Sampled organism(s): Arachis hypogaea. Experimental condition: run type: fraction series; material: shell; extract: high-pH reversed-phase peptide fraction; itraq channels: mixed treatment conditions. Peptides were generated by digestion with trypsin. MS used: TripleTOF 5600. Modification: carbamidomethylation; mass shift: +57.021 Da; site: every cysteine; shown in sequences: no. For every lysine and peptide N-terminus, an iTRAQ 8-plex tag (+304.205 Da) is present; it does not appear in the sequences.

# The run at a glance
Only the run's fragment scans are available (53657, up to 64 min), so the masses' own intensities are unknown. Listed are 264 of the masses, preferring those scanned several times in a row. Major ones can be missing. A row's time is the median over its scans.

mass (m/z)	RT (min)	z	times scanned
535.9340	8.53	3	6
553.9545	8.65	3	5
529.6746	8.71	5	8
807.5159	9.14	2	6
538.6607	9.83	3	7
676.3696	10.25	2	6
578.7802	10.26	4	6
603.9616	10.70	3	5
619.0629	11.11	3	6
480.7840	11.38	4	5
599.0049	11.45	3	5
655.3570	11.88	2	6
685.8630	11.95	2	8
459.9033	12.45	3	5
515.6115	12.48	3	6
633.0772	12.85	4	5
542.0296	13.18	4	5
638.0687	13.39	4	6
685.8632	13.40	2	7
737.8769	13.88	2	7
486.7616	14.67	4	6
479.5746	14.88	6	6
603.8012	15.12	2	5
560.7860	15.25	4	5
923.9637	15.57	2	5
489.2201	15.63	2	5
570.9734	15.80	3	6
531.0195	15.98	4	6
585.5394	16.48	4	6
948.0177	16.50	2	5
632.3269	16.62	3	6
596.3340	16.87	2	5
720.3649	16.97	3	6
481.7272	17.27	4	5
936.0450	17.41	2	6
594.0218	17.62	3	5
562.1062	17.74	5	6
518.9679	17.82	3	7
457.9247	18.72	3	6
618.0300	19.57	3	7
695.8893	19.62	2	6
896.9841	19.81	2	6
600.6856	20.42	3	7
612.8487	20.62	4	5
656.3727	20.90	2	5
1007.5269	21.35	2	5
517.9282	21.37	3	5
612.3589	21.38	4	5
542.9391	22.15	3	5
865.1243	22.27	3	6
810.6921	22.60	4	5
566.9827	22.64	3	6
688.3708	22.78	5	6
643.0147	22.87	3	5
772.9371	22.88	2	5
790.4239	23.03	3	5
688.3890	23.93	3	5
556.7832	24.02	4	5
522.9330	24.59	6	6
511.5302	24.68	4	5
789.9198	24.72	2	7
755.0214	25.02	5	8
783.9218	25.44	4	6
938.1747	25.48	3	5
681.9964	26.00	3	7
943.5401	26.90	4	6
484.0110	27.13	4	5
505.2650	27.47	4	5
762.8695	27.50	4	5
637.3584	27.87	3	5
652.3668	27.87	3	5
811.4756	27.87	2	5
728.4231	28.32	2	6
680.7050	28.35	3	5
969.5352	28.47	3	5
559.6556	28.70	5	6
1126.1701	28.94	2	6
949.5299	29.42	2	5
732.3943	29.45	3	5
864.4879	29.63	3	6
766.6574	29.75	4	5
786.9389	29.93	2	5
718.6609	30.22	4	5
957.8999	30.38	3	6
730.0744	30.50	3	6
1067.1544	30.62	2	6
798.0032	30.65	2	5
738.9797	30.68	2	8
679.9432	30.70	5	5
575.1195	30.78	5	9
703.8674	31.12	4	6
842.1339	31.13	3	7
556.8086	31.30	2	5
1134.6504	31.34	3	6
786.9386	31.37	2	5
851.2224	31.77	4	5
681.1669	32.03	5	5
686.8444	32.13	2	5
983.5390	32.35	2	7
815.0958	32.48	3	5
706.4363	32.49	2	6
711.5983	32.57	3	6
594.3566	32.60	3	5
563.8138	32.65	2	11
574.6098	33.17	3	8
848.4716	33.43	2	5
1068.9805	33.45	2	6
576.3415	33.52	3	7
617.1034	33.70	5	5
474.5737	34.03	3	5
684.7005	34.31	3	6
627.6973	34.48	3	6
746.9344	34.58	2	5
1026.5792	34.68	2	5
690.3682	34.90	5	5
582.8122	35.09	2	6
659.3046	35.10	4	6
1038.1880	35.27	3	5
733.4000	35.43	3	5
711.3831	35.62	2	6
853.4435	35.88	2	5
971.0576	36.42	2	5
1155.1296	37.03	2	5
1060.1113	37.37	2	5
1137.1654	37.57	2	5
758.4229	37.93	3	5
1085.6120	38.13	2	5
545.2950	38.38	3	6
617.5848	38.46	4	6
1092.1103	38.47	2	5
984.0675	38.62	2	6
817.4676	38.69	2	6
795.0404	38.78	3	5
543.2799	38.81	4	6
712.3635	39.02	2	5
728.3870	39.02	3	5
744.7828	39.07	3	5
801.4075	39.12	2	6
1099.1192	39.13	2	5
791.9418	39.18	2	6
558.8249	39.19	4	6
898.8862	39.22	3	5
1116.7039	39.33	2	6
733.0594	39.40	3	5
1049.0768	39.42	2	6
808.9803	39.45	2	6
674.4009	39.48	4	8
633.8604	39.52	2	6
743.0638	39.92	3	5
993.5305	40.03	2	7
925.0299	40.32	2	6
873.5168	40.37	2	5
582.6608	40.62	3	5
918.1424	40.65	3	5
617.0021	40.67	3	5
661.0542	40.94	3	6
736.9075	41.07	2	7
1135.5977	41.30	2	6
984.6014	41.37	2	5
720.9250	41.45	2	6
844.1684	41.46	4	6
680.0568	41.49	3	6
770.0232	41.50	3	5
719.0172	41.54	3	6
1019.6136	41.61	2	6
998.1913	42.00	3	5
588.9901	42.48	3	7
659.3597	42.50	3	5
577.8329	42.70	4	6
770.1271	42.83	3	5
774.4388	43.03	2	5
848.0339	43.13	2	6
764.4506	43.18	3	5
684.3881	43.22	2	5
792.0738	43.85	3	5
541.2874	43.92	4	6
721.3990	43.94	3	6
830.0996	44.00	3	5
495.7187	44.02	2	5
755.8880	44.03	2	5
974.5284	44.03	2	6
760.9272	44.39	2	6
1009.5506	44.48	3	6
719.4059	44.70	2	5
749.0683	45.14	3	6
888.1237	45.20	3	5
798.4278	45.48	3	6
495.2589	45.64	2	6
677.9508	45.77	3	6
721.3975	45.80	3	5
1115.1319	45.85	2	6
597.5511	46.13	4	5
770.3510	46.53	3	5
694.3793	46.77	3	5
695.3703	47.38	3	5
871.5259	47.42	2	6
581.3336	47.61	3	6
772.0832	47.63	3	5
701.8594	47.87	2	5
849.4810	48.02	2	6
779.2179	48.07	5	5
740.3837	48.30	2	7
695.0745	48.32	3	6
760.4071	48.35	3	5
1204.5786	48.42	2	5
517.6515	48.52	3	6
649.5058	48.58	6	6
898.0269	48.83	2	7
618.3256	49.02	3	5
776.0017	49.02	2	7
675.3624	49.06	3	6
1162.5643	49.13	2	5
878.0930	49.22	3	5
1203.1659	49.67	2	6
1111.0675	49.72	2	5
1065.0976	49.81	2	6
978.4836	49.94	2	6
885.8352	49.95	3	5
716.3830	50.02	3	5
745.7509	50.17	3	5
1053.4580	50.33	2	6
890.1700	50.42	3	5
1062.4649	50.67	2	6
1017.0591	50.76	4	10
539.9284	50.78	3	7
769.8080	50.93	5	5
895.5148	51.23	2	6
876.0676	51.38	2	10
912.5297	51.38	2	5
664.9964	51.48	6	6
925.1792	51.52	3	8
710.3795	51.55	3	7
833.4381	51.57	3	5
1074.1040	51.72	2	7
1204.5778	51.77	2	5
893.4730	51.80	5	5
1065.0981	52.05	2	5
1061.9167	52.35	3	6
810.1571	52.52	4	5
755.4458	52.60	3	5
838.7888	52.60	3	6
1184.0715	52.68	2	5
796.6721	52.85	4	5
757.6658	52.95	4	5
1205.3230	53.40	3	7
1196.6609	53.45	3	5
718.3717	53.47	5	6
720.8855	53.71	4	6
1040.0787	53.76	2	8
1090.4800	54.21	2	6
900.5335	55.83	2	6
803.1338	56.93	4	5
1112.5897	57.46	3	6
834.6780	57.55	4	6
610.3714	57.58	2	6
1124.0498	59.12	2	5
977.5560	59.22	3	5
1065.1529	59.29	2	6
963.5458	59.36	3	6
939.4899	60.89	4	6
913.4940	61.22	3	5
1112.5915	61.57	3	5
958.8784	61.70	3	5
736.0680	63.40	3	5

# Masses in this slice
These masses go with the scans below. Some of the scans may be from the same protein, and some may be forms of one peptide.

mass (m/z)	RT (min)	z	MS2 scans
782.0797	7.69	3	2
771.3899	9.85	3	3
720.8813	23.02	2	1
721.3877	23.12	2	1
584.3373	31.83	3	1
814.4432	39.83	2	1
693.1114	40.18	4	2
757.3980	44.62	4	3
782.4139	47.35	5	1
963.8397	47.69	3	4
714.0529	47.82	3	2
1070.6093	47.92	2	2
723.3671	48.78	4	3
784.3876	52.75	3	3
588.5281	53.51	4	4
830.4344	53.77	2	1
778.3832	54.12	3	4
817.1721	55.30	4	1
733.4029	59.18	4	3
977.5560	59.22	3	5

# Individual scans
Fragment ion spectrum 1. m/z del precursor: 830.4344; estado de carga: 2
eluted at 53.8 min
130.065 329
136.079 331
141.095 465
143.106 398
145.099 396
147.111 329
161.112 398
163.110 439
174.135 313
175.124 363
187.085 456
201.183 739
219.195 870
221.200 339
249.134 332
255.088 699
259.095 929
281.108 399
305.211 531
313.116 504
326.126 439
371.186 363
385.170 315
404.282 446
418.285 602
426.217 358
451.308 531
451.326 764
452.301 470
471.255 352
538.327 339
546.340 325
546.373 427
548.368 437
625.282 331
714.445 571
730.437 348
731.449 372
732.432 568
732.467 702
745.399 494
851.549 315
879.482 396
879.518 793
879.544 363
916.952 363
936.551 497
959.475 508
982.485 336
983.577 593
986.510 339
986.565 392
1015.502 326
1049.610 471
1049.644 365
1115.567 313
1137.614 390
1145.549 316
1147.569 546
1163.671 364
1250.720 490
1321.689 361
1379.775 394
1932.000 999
Explained peaks: y2 (281.108) | b4-H2O (714.445) | b4 (732.467) | b5 (879.518) | b6 (936.551) | b7 (1049.644) | b8 (1163.671) | b9 (1250.720) | b10 (1379.775)
Matches:
* LQSVFGLNSEFD (confidence 99%)
From: Lipoxygenase (DS421_19g647410, A0A6B9V5K7)

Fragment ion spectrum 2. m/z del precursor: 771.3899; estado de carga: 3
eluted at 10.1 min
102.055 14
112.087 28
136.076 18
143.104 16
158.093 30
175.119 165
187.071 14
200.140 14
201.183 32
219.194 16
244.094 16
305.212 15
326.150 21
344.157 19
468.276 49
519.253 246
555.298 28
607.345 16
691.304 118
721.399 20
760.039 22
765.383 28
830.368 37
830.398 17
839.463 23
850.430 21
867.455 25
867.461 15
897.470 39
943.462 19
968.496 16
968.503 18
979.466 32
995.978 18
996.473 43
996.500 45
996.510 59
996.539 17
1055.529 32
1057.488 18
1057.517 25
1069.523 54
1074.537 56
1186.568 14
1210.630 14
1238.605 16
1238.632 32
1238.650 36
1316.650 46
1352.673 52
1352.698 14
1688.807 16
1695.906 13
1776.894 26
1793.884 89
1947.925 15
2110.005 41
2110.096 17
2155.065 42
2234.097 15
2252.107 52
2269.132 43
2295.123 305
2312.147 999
Explained peaks: immonium E (102.055) | immonium R-NH3 (112.087) | immonium Y (136.076) | y1-NH3 (158.093) | y1 (175.119) | internal GE (187.071) | internal NE (244.094) | cleaved tag (305.212) | y3-NH3 (344.157) | b1 (468.276) | y5 (519.253) | b6^2+ (555.298) | b2-NH3 (607.345) | y7 (691.304) | b3-NH3 (721.399) | precursor-H2O^3+ (765.383) | y8-NH3 (830.368) | a4 (839.463) | b4-NH3 (850.430) | b4 (867.461) | b12^2+ (897.470) | y9-NH3 (943.462) | b5-NH3 (979.466) | b15-NH3^2+ (996.500) | b5 (996.510) | y10-NH3 (1057.488) | b16^2+ (1069.523) | y10 (1074.537) | a7 (1210.630) | b7 (1238.632) | y12 (1316.650) | b8 (1352.673) | y15 (1688.807) | b12-NH3 (1776.894) | b12 (1793.884) | precursor (2312.147)
Matches:
* YRNEELENLRGDGTGER (confidence 99%)
From: Lipoxygenase (DS421_19g647410, A0A6B9V5K7)

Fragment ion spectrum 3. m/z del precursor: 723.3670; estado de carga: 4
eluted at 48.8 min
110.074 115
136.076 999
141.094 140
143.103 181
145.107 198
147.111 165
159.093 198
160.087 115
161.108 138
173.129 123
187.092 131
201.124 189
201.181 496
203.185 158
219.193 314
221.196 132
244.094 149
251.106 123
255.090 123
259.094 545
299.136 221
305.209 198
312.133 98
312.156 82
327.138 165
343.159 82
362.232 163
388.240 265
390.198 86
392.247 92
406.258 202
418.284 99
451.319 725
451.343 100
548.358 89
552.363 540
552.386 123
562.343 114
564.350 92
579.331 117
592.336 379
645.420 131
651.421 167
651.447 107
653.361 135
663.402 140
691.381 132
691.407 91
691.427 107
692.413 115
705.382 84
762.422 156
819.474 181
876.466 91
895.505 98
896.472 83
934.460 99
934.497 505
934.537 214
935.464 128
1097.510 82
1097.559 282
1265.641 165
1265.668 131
Explained peaks: immonium Y (136.076) | immonium W (159.093) | internal VQD (343.159) | b1 (406.258) | y1 (451.319) | y2 (552.363) | a2 (564.350) | b2 (592.336) | y3 (651.447) | a3 (663.402) | b3 (691.407) | b4 (819.474) | y5 (895.505) | b5 (934.497) | b6 (1097.559) | b8-H2O (1265.641)
Matches:
* TWVQDYVSLYYASDN[Deamidated]EVTK (confidence 70%)
* TWVQDYVSLYYASDNEVTK with an M+1 precursor (confidence 25%)
From: Lipoxygenase (DS421_19g647410, A0A6B9V5K7)

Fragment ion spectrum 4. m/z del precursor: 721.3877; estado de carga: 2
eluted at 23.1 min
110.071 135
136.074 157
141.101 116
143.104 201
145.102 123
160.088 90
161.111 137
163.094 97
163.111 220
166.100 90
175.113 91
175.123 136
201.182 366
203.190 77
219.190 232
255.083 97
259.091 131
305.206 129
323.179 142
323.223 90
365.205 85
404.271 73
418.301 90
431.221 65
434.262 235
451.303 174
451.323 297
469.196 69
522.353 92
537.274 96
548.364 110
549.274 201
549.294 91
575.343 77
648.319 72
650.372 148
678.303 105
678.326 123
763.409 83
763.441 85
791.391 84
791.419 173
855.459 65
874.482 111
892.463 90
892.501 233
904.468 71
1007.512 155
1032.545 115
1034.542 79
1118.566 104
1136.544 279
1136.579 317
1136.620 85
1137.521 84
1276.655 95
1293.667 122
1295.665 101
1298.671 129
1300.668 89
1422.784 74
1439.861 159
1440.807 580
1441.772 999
Explained peaks: immonium Y (136.074) | b1 (434.262) | y4 (537.274) | b2 (549.274) | y5 (650.372) | b3 (678.326) | a4 (763.409) | y6 (763.441) | b4 (791.419) | y7-H2O (874.482) | y7 (892.501) | y8 (1007.512) | b6 (1032.545)
Matches:
* EDEILQYAR with an M+1 precursor (confidence 99%)
From: a variant or close relative of ATP citrate synthase (Ahy_A05g025243, A0A445D8E6)

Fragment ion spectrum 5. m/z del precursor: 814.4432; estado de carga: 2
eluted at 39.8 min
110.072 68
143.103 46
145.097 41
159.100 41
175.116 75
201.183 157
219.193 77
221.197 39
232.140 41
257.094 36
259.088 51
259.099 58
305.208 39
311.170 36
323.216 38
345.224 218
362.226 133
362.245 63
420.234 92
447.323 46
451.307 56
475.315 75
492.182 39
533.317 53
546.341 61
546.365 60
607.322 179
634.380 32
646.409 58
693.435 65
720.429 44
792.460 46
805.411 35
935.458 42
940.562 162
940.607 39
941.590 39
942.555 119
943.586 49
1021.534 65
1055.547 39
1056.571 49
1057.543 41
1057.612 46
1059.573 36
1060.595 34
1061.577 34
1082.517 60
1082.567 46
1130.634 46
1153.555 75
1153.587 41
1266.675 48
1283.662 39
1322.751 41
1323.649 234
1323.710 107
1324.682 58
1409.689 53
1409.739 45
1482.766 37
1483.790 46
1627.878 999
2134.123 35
Explained peaks: y1 (175.116) | y2 (232.140) | y3 (345.224) | a2 (447.323) | b2 (475.315) | b3 (546.365) | y5 (607.322) | b4 (693.435) | y8 (935.458) | y9 (1082.517) | y10 (1153.555) | b9 (1283.662) | precursor (1627.878)
Matches:
* GIAFVNDFDIGR (confidence 99%)
From: Beta-galactosidase (Ahy_A08g038958, A0A445BUV0)

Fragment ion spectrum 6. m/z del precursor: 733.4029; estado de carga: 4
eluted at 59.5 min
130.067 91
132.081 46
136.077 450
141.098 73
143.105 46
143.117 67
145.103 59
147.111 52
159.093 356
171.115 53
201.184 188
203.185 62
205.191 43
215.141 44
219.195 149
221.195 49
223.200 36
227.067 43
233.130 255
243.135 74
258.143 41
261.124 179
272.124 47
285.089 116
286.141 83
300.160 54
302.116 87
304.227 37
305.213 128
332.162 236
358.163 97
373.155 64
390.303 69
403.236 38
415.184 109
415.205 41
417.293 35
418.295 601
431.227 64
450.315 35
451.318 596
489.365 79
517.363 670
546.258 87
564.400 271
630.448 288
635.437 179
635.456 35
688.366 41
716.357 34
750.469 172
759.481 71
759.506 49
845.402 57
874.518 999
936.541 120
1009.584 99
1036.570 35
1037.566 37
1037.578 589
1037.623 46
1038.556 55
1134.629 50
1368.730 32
Explained peaks: immonium Y (136.077) | immonium W (159.093) | internal YP-CO (233.130) | internal IE (243.135) | internal YP (261.124) | internal VDG (272.124) | internal AVD (286.141) | cleaved tag (305.213) | internal PYA (332.162) | a1 (390.303) | b1 (418.295) | internal PYAV (431.227) | y1 (451.318) | a2 (489.365) | b2 (517.363) | y2 (564.400) | b3 (630.448) | y3 (635.437) | y4 (750.469) | b5 (874.518) | y5 (936.541) | a6 (1009.584) | b6 (1037.578) | b7 (1134.629) | b9 (1368.730)
Matches:
* LVIEDYPYAVDGLEIWDAIK (confidence 99%)
From: Lipoxygenase (DS421_19g647410, A0A6B9V5K7)

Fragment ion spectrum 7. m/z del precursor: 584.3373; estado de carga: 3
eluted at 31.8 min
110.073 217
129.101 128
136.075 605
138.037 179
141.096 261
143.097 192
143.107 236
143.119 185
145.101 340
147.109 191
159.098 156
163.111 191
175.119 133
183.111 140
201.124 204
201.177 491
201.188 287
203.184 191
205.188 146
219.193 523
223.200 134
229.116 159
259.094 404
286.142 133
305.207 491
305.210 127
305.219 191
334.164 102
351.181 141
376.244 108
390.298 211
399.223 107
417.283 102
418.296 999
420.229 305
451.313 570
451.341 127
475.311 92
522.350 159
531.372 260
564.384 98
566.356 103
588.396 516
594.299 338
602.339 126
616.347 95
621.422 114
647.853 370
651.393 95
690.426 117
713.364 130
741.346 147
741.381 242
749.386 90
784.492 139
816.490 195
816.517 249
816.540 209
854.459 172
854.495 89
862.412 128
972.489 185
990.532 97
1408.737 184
Explained peaks: immonium Y (136.075) | cleaved tag (305.210) | y1 (451.313) | b3 (594.299) | y3 (621.422) | b4 (741.381) | y4 (784.492) | b5 (854.459)
Matches:
* SSDFLIYGIK (confidence 75%)
From: a variant or close relative of Lipoxygenase (DS421_19g647410, A0A6B9V5K7), if the peptide is right

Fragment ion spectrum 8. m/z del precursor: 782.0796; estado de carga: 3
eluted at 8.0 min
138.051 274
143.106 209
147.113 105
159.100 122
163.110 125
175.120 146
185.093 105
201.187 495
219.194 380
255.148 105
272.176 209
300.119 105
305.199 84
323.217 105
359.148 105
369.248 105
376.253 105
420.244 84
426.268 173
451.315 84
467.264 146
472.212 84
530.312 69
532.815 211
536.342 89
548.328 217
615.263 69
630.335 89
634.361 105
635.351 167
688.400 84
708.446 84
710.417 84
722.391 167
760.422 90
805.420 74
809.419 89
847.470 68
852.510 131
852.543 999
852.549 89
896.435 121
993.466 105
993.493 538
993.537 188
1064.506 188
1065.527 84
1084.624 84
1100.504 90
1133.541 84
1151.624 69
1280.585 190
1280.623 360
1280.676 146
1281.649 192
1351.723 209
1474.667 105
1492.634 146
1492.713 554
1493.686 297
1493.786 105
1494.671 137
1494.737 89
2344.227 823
Explained peaks: y1 (175.120) | y2-NH3 (255.148) | y2 (272.176) | internal PN[Deamidated]S (300.119) | b4^2+ (532.815) | y5 (635.351) | y6 (722.391) | y7 (809.419) | b2 (852.543) | y8 (896.435) | y9 (993.493) | y12 (1280.623) | b6 (1280.676) | b7 (1351.723) | y14-H2O (1474.667) | y14 (1492.713) | precursor (2344.227)
Matches:
* KDPN[Deamidated]SEAPSSSTYVPR (confidence 98%)
From: Lipoxygenase (DS421_19g647410, A0A6B9V5K7)

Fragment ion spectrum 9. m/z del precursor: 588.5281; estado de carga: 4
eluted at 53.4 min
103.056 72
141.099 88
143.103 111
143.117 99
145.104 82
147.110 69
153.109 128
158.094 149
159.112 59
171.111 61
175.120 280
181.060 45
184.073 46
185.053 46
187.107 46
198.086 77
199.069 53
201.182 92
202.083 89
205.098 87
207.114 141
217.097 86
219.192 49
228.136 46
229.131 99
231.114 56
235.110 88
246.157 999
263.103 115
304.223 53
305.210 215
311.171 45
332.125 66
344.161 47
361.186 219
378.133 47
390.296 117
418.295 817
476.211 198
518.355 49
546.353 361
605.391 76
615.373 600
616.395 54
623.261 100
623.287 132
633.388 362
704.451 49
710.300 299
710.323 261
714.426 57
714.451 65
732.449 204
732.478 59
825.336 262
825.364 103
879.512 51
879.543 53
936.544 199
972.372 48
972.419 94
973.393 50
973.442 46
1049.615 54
Explained peaks: internal GL-CO (143.117) | y1-NH3 (158.094) | internal SV-CO (159.112) | internal GL (171.111) | y1 (175.120) | internal NS-H2O (184.073) | internal SV (187.107) | internal NS (202.083) | internal FG (205.098) | internal LN (228.136) | y2-NH3 (229.131) | y2 (246.157) | internal FD (263.103) | cleaved tag (305.210) | y3-NH3 (344.161) | y3 (361.186) | a1 (390.296) | b1 (418.295) | y4 (476.211) | a2 (518.355) | b2 (546.353) | a3 (605.391) | b3-H2O (615.373) | y5 (623.287) | b3 (633.388) | y6 (710.300) | b4-H2O (714.451) | b4 (732.449) | y7 (825.336) | b5 (879.512) | b6 (936.544) | y8 (972.419) | b7 (1049.615)
Matches:
* LQSVFGLNSEFDSFDDAR (confidence 99%)
From: Lipoxygenase (DS421_19g647410, A0A6B9V5K7)

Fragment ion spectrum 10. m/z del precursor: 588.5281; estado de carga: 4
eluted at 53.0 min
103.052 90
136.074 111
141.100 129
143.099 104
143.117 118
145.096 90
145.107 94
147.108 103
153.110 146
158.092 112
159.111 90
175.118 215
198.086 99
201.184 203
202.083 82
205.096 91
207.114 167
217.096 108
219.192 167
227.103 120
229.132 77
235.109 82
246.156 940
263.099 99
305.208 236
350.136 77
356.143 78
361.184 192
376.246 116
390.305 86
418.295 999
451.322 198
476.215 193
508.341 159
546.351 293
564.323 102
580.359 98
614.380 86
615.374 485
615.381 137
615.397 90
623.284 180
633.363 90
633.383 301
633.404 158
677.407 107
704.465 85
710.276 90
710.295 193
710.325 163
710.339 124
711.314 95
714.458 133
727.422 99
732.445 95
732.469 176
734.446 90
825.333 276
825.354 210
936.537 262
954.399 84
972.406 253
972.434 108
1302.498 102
Same precursor as scan 9 and at about the same time. The peaks in common include scan 9's b6, y1, y2, y3, y4, y5, y7 and y8.
Explained peaks: y1-NH3 (158.092) | y1 (175.118) | internal NS (202.083) | internal FG (205.096) | y2-NH3 (229.132) | y2 (246.156) | internal FD (263.099) | internal FDS (350.136) | y3 (361.184) | a1 (390.305) | b1 (418.295) | y4 (476.215) | b2 (546.351) | b3-H2O (615.374) | y5 (623.284) | b3 (633.383) | b4-H2O (714.458) | b4 (732.445) | y7 (825.333) | b6 (936.537) | y8-H2O (954.399) | y8 (972.406) | y11 (1302.498)
Matches:
* LQSVFGLNSEFDSFDDAR (confidence 99%)
From: Lipoxygenase (DS421_19g647410, A0A6B9V5K7)

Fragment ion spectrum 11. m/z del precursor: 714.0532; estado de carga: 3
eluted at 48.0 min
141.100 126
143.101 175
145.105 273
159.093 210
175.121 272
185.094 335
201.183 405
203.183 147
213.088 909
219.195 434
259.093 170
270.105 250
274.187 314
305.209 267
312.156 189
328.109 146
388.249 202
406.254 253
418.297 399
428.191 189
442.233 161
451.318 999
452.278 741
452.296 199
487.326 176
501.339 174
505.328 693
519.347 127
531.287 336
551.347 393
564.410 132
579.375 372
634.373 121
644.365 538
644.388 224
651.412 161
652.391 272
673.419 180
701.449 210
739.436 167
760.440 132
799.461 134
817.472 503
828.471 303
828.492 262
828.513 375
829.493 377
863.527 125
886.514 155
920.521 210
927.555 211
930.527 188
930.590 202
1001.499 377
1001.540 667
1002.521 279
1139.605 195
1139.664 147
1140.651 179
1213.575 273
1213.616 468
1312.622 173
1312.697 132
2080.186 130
Explained peaks: y1 (175.121) | y2 (274.187) | internal PDV (312.156) | b1 (452.278) | y4 (531.287) | b2 (551.347) | y5 (644.365) | b3 (652.391) | b4 (739.436) | y7 (828.492) | b5 (886.514) | y8 (927.555) | b6 (1001.540) | y10 (1139.664) | b8 (1213.616) | b9 (1312.697)
Matches:
* FVTSFDPDVIAIQEVR (confidence 99%)
From: DNA-(apurinic or apyrimidinic site) endonuclease (Ahy_A03g014006, A0A445DWN8)

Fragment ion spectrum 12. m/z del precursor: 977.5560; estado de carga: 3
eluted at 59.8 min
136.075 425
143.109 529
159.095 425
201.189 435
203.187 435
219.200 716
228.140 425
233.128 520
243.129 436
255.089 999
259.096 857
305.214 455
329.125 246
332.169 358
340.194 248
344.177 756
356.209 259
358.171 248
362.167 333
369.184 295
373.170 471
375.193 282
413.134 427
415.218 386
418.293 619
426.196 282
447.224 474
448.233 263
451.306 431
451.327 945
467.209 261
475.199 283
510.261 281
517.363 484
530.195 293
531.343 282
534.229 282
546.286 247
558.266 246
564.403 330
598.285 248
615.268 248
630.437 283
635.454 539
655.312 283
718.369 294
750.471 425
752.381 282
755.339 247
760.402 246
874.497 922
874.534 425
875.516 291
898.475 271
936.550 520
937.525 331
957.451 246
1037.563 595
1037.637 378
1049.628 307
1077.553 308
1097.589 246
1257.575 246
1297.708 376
The same neutral mass as scan 6, at another charge and at about the same time. Shared peaks include that scan's b2, b3, b5, b6, y1, y2, y4 and y5.
Explained peaks: immonium Y (136.075) | cleaved tag (305.214) | b1 (418.293) | y1 (451.327) | b2 (517.363) | y2 (564.403) | b3 (630.437) | y4 (750.471) | b5 (874.534) | y5 (936.550) | b6 (1037.563) | y6 (1049.628) | y16-H2O^2+ (1077.553) | b8 (1297.708)
Matches:
* LVIEDYPYAVDGLEIWDAIK (confidence 99%)
From: Lipoxygenase (DS421_19g647410, A0A6B9V5K7)

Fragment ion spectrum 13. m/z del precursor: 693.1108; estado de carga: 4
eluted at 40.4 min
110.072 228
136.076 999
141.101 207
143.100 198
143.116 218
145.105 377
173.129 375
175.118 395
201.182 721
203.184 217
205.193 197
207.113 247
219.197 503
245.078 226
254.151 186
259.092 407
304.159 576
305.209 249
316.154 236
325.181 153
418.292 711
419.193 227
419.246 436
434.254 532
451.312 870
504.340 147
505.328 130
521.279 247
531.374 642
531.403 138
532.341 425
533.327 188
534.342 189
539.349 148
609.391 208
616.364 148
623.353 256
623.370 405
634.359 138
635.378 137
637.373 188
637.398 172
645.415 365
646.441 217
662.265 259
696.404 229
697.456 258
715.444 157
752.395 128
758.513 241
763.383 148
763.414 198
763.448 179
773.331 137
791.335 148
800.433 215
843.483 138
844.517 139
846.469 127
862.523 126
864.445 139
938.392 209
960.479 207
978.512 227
Explained peaks: cleaved tag (305.209) | b1 (434.254) | y1 (451.312) | b2 (521.279) | b3-H2O (616.364) | b3 (634.359) | b4 (763.414) | b5 (864.445) | b6-H2O (960.479) | b6 (978.512)
Matches:
* ESLETNLEGLTVDEALEGNK (confidence 45%)
* ESLETNLEGLTVDEAIEGNK (confidence 45%)
From: Lipoxygenase (DS421_19g647410, A0A6B9V5K7)

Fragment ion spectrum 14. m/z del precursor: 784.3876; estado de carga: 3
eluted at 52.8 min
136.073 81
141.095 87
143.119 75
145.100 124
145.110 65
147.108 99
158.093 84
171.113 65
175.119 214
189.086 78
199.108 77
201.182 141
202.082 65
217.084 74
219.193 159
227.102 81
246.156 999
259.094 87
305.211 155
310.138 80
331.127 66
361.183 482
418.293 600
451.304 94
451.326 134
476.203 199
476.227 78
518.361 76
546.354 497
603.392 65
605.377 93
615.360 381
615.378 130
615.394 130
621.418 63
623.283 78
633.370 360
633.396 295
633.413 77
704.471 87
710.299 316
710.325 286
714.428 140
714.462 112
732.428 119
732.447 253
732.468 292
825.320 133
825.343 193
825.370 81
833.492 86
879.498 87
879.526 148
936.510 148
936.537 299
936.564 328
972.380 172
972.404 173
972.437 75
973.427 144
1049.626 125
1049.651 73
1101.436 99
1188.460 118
The same neutral mass as scan 9, in a different charge state. The peaks in common include scan 9's y1, y2, y3, y4, y5, y6, y7 and y8.
Explained peaks: internal GL-CO (143.119) | y1-NH3 (158.093) | internal GL (171.113) | y1 (175.119) | internal NS (202.082) | y2 (246.156) | cleaved tag (305.211) | internal NSE (331.127) | y3 (361.183) | b1 (418.293) | y4 (476.203) | a2 (518.361) | b2 (546.354) | b3-H2O (615.378) | y5 (623.283) | b3 (633.396) | y6 (710.299) | b4 (732.447) | y7 (825.343) | b5 (879.526) | b6 (936.537) | y8 (972.404) | b7 (1049.626) | y9 (1101.436) | y10 (1188.460)
Matches:
* LQSVFGLNSEFDSFDDAR (confidence 99%)
From: Lipoxygenase (DS421_19g647410, A0A6B9V5K7)

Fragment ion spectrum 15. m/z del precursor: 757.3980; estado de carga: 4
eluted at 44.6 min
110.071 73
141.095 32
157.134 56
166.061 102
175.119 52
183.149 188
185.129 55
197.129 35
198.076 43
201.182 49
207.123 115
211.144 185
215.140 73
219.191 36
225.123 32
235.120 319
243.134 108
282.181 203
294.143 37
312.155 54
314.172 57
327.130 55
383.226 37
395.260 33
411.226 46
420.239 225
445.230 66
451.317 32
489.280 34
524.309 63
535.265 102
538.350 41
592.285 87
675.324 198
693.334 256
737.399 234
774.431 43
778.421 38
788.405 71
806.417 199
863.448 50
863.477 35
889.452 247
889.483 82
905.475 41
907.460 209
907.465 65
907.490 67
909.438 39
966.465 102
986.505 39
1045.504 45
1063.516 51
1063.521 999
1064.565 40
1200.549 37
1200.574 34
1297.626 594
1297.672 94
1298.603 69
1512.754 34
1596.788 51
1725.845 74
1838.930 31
Explained peaks: immonium H (110.071) | internal LA-CO (157.134) | y1 (175.119) | internal PL-CO (183.149) | internal LA (185.129) | internal VP (197.129) | internal PH-CO (207.123) | internal PL (211.144) | internal TL (215.140) | internal IE-H2O (225.123) | internal PH (235.120) | internal IE (243.134) | internal PLA (282.181) | internal AIE (314.172) | internal PGGD (327.130) | internal TPLA (383.226) | b1 (420.239) | y5 (489.280) | internal PLAIE (524.309) | b2 (535.265) | b3 (592.285) | b4-H2O (675.324) | b4 (693.334) | y7 (737.399) | a5 (778.421) | b5-H2O (788.405) | b5 (806.417) | b6-H2O (889.452) | b6 (907.465) | y9 (909.438) | y10 (966.465) | b7-H2O (986.505) | y11-H2O (1045.504) | y11 (1063.516) | y12 (1200.574) | y13 (1297.626) | y17 (1725.845) | y18 (1838.930)
Matches:
* N[Deamidated]DGTLTPLAIELSVPHPGGDTFGAVSR (confidence 99%)
From: Lipoxygenase (DS421_19g647410, A0A6B9V5K7)

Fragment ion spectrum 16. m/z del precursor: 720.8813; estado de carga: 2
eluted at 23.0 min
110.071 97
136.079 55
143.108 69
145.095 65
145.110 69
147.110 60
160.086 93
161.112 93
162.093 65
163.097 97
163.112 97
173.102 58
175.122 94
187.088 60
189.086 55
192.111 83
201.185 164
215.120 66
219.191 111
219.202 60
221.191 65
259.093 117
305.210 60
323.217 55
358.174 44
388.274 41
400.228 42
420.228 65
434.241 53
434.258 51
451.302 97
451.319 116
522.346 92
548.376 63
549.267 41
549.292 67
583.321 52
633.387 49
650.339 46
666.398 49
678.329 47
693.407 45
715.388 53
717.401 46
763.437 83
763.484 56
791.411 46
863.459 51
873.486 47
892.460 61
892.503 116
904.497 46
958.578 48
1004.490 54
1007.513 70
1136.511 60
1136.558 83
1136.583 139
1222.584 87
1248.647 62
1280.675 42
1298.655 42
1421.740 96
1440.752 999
Explained peaks: immonium Y (136.079) | y1 (175.122) | b1 (434.258) | b2 (549.292) | a3 (650.339) | b3 (678.329) | y6 (763.437) | b4 (791.411) | y7 (892.503) | b5 (904.497) | y8 (1007.513) | b8-H2O (1248.647)
Matches:
* EDEILQYAR (confidence 90%)
From: a variant or close relative of ATP citrate synthase (Ahy_A05g025243, A0A445D8E6)

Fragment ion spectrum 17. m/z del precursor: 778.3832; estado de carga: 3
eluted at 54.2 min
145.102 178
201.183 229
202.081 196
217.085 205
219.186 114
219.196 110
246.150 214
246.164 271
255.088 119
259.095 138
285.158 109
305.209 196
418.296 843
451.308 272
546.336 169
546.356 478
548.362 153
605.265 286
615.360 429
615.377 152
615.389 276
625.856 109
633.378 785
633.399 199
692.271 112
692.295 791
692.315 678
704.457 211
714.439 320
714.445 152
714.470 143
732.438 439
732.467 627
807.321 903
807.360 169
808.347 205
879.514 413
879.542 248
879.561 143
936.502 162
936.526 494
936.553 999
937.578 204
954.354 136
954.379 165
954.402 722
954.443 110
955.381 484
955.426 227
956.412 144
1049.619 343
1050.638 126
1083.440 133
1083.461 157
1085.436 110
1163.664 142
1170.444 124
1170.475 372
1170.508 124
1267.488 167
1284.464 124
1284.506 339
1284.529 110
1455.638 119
Explained peaks: internal NS (202.081) | cleaved tag (305.209) | b1 (418.296) | b2 (546.356) | y5 (605.265) | b3-H2O (615.377) | b3 (633.378) | y6 (692.295) | a4 (704.457) | b4-H2O (714.445) | b4 (732.467) | y7 (807.321) | b5 (879.514) | b6 (936.553) | y8 (954.402) | b7 (1049.619) | y9 (1083.440) | b8 (1163.664) | y10 (1170.475) | y11-NH3 (1267.488) | y11 (1284.506)
Matches:
* LQSVFGLNSEFDSFDD[Dehydrated]AR (confidence 45%)
* LQSVFGLNSEFDSFD[Dehydrated]DAR (confidence 45%)
From: Lipoxygenase (DS421_19g647410, A0A6B9V5K7)

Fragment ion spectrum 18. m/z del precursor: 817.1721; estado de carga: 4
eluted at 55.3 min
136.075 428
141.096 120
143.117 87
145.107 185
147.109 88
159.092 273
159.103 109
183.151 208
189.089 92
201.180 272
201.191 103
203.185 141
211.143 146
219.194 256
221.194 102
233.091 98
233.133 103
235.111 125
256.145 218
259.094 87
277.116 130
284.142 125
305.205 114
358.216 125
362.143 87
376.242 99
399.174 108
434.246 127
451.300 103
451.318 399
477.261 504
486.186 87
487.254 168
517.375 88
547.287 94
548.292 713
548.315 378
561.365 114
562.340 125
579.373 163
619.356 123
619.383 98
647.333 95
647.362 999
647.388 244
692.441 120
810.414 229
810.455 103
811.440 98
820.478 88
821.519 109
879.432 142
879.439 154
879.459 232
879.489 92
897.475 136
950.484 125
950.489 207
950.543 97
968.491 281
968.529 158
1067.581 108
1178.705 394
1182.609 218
Explained peaks: immonium Y (136.075) | immonium W (159.092) | internal PI (211.143) | internal PW-CO (256.145) | internal FE (277.116) | internal PW (284.142) | y1 (451.318) | b2 (477.261) | internal PIFE (487.254) | b3 (548.292) | y2-H2O (561.365) | y2-NH3 (562.340) | y2 (579.373) | b4 (647.362) | y4 (821.519) | b6-H2O (879.459) | b6 (897.475) | b7-H2O (950.489) | y5-H2O (950.543) | b7 (968.491) | b8 (1067.581) | y7 (1178.705) | b9 (1182.609)
Matches:
* GDAVYSAVDFSTGDDPWPIFELQK (confidence 90%)
From: Beta-galactosidase (Ahy_A08g038958, A0A445BUV0)

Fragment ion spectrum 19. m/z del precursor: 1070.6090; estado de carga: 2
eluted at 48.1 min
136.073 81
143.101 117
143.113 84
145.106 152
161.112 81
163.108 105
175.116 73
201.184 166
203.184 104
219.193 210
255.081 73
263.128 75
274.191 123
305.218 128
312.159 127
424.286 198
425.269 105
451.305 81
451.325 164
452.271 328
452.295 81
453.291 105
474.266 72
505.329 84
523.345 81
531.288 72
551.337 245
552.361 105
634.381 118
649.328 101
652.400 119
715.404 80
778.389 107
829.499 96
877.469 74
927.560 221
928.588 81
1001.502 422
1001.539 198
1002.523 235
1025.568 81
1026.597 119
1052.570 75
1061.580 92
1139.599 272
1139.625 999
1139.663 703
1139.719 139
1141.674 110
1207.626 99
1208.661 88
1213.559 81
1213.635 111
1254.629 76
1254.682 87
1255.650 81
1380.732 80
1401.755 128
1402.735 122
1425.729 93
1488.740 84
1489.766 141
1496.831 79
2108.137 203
The same neutral mass as scan 11, at another charge and at about the same time. Recurring here: scan 11's b3, b6, y1, y2, y4 and y8.
Explained peaks: y1 (175.116) | y2 (274.191) | a1 (424.286) | a2 (523.345) | y4 (531.288) | b3-H2O (634.381) | b3 (652.400) | y6 (715.404) | y8 (927.560) | b6 (1001.539) | y9-NH3 (1025.568) | precursor-H2O^2+ (1061.580) | y10 (1139.625) | y11 (1254.682) | y12 (1401.755) | b10 (1425.729) | y13 (1488.740)
Matches:
* FVTSFDPDVIAIQEVR (confidence 99%)
From: DNA-(apurinic or apyrimidinic site) endonuclease (Ahy_A03g014006, A0A445DWN8)

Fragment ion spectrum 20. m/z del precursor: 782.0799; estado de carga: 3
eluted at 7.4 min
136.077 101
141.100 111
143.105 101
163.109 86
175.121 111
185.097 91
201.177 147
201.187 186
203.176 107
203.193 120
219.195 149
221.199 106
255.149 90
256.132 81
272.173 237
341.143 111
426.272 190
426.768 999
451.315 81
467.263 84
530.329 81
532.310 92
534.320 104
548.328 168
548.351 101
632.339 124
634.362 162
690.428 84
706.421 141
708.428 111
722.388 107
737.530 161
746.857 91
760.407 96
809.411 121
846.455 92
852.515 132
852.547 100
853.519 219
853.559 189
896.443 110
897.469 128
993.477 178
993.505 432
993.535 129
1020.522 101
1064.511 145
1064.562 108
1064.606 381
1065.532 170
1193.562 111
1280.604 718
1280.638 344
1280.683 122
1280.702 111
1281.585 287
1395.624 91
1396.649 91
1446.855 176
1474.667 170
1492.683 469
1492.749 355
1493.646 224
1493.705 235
The same precursor as scan 8. Recurring here: that scan's y1, y2, y6, y7, y8, y9, y12 and y14.
Explained peaks: immonium Y (136.077) | y1 (175.121) | y2-NH3 (255.149) | y2 (272.173) | b2^2+ (426.768) | b6-NH3^2+ (632.339) | y6 (722.388) | y14^2+ (746.857) | y7 (809.411) | b11-H2O^2+ (846.455) | b2 (852.547) | y8 (896.443) | b12-NH3^2+ (897.469) | y9 (993.505) | y10 (1064.511) | b4 (1064.606) | y11 (1193.562) | y12 (1280.604) | b6 (1280.702) | y13 (1395.624) | y14-H2O (1474.667) | y14 (1492.683)
Matches:
* KDPN[Deamidated]SEAPSSSTYVPR (confidence 98%)
From: Lipoxygenase (DS421_19g647410, A0A6B9V5K7)

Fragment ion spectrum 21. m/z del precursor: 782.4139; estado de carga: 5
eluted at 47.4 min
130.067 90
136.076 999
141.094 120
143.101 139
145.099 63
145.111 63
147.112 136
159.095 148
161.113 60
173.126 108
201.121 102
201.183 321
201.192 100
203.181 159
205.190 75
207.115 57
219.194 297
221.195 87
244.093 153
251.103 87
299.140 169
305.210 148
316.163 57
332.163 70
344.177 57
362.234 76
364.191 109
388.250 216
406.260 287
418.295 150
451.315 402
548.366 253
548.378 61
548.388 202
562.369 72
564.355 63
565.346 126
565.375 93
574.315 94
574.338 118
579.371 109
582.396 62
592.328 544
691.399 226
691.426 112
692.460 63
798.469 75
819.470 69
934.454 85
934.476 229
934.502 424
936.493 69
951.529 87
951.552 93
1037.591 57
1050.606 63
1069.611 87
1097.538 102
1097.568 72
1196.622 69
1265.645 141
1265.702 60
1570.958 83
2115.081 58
Explained peaks: immonium Y (136.076) | cleaved tag (305.210) | b1 (406.260) | y1 (451.315) | a2 (564.355) | b2-H2O (574.338) | y2 (579.371) | b2 (592.328) | b3 (691.399) | y3 (692.460) | b4 (819.470) | b5 (934.502) | y6 (1037.591) | b6 (1097.568) | b7 (1196.622) | b8-H2O (1265.645)
Matches:
* TWVQDYVSLYYASDNEVTKDTELQK (confidence 90%)
From: Lipoxygenase (DS421_19g647410, A0A6B9V5K7)

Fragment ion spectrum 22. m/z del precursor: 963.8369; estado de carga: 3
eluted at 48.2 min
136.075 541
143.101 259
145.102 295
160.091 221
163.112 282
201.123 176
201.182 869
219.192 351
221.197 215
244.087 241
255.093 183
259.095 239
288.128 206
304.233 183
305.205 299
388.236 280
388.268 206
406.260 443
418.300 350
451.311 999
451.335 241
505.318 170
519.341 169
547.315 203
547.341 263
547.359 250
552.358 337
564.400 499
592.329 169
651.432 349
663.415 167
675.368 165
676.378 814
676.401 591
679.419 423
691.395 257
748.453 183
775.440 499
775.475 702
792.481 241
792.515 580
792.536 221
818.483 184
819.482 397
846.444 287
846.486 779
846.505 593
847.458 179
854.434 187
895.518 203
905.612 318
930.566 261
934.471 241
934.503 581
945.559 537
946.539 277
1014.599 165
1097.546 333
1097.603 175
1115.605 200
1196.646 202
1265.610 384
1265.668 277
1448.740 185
Relative to scan 21, this peptide measures about 1018.54 Da lighter. The peaks in common include that scan's b1, b2, b3, b4, b5, b6, b7 and y1.
Explained peaks: immonium Y (136.075) | b1 (406.260) | y1 (451.311) | y2 (552.358) | b2 (592.329) | y3 (651.432) | a3 (663.415) | b3 (691.395) | b4 (819.482) | b5 (934.503) | b6 (1097.546) | b7 (1196.646) | b8-H2O (1265.668)
Matches:
* TWVQDYVSLYYASDNEVTK (confidence 99%)
From: Lipoxygenase (DS421_19g647410, A0A6B9V5K7)

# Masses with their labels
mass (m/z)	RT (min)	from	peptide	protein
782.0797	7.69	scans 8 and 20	KDPN[Deamidated]SEAPSSSTYVPR	Lipoxygenase (A0A6B9V5K7)
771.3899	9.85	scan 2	YRNEELENLRGDGTGER	Lipoxygenase (A0A6B9V5K7)
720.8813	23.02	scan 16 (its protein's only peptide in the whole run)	EDEILQYAR	a variant or close relative of ATP citrate synthase (A0A445D8E6) (rests on one peptide)
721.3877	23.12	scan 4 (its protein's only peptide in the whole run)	EDEILQYAR with an M+1 precursor	a variant or close relative of ATP citrate synthase (A0A445D8E6) (rests on one peptide)
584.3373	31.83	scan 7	SSDFLIYGIK (uncertain)	a variant or close relative of Lipoxygenase (A0A6B9V5K7), if the peptide is right
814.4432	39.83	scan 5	GIAFVNDFDIGR	Beta-galactosidase (A0A445BUV0)
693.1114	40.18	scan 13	ESLETNLEGLTVDEALEGNK (I or L uncertain)	Lipoxygenase (A0A6B9V5K7)
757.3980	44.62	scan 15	N[Deamidated]DGTLTPLAIELSVPHPGGDTFGAVSR	Lipoxygenase (A0A6B9V5K7)
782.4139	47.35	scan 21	TWVQDYVSLYYASDNEVTKDTELQK	Lipoxygenase (A0A6B9V5K7)
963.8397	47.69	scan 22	TWVQDYVSLYYASDNEVTK	Lipoxygenase (A0A6B9V5K7)
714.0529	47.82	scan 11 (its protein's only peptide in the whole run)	FVTSFDPDVIAIQEVR	DNA-(apurinic or apyrimidinic site) endonuclease (A0A445DWN8) (rests on one peptide)
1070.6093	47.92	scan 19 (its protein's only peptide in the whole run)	FVTSFDPDVIAIQEVR	DNA-(apurinic or apyrimidinic site) endonuclease (A0A445DWN8) (rests on one peptide)
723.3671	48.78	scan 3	TWVQDYVSLYYASDN[Deamidated]EVTK (uncertain)	Lipoxygenase (A0A6B9V5K7)
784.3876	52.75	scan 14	LQSVFGLNSEFDSFDDAR	Lipoxygenase (A0A6B9V5K7)
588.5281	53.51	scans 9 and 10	LQSVFGLNSEFDSFDDAR	Lipoxygenase (A0A6B9V5K7)
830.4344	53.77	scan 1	LQSVFGLNSEFD	Lipoxygenase (A0A6B9V5K7)
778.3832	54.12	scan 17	LQSVFGLNSEFDSFDD[Dehydrated]AR (site uncertain)	Lipoxygenase (A0A6B9V5K7)
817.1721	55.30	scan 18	GDAVYSAVDFSTGDDPWPIFELQK	Beta-galactosidase (A0A445BUV0)
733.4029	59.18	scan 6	LVIEDYPYAVDGLEIWDAIK	Lipoxygenase (A0A6B9V5K7)
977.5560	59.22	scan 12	LVIEDYPYAVDGLEIWDAIK	Lipoxygenase (A0A6B9V5K7)

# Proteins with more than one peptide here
- Scans 1, 2, 3, 6, 8, 9, 10, 12, 13, 14, 15, 17, 20, 21 and 22: 9 peptides of Lipoxygenase (DS421_19g647410, A0A6B9V5K7). These scans cover residues 191-207, 257-272, 300-317, 413-432, 468-494 and 632-676 of its 867 residues. Scan 7 may belong here too.
- Scans 5 and 18: 2 peptides of Beta-galactosidase (Ahy_A08g038958, A0A445BUV0). These scans cover residues 302-325 and 665-676 of its 703 residues.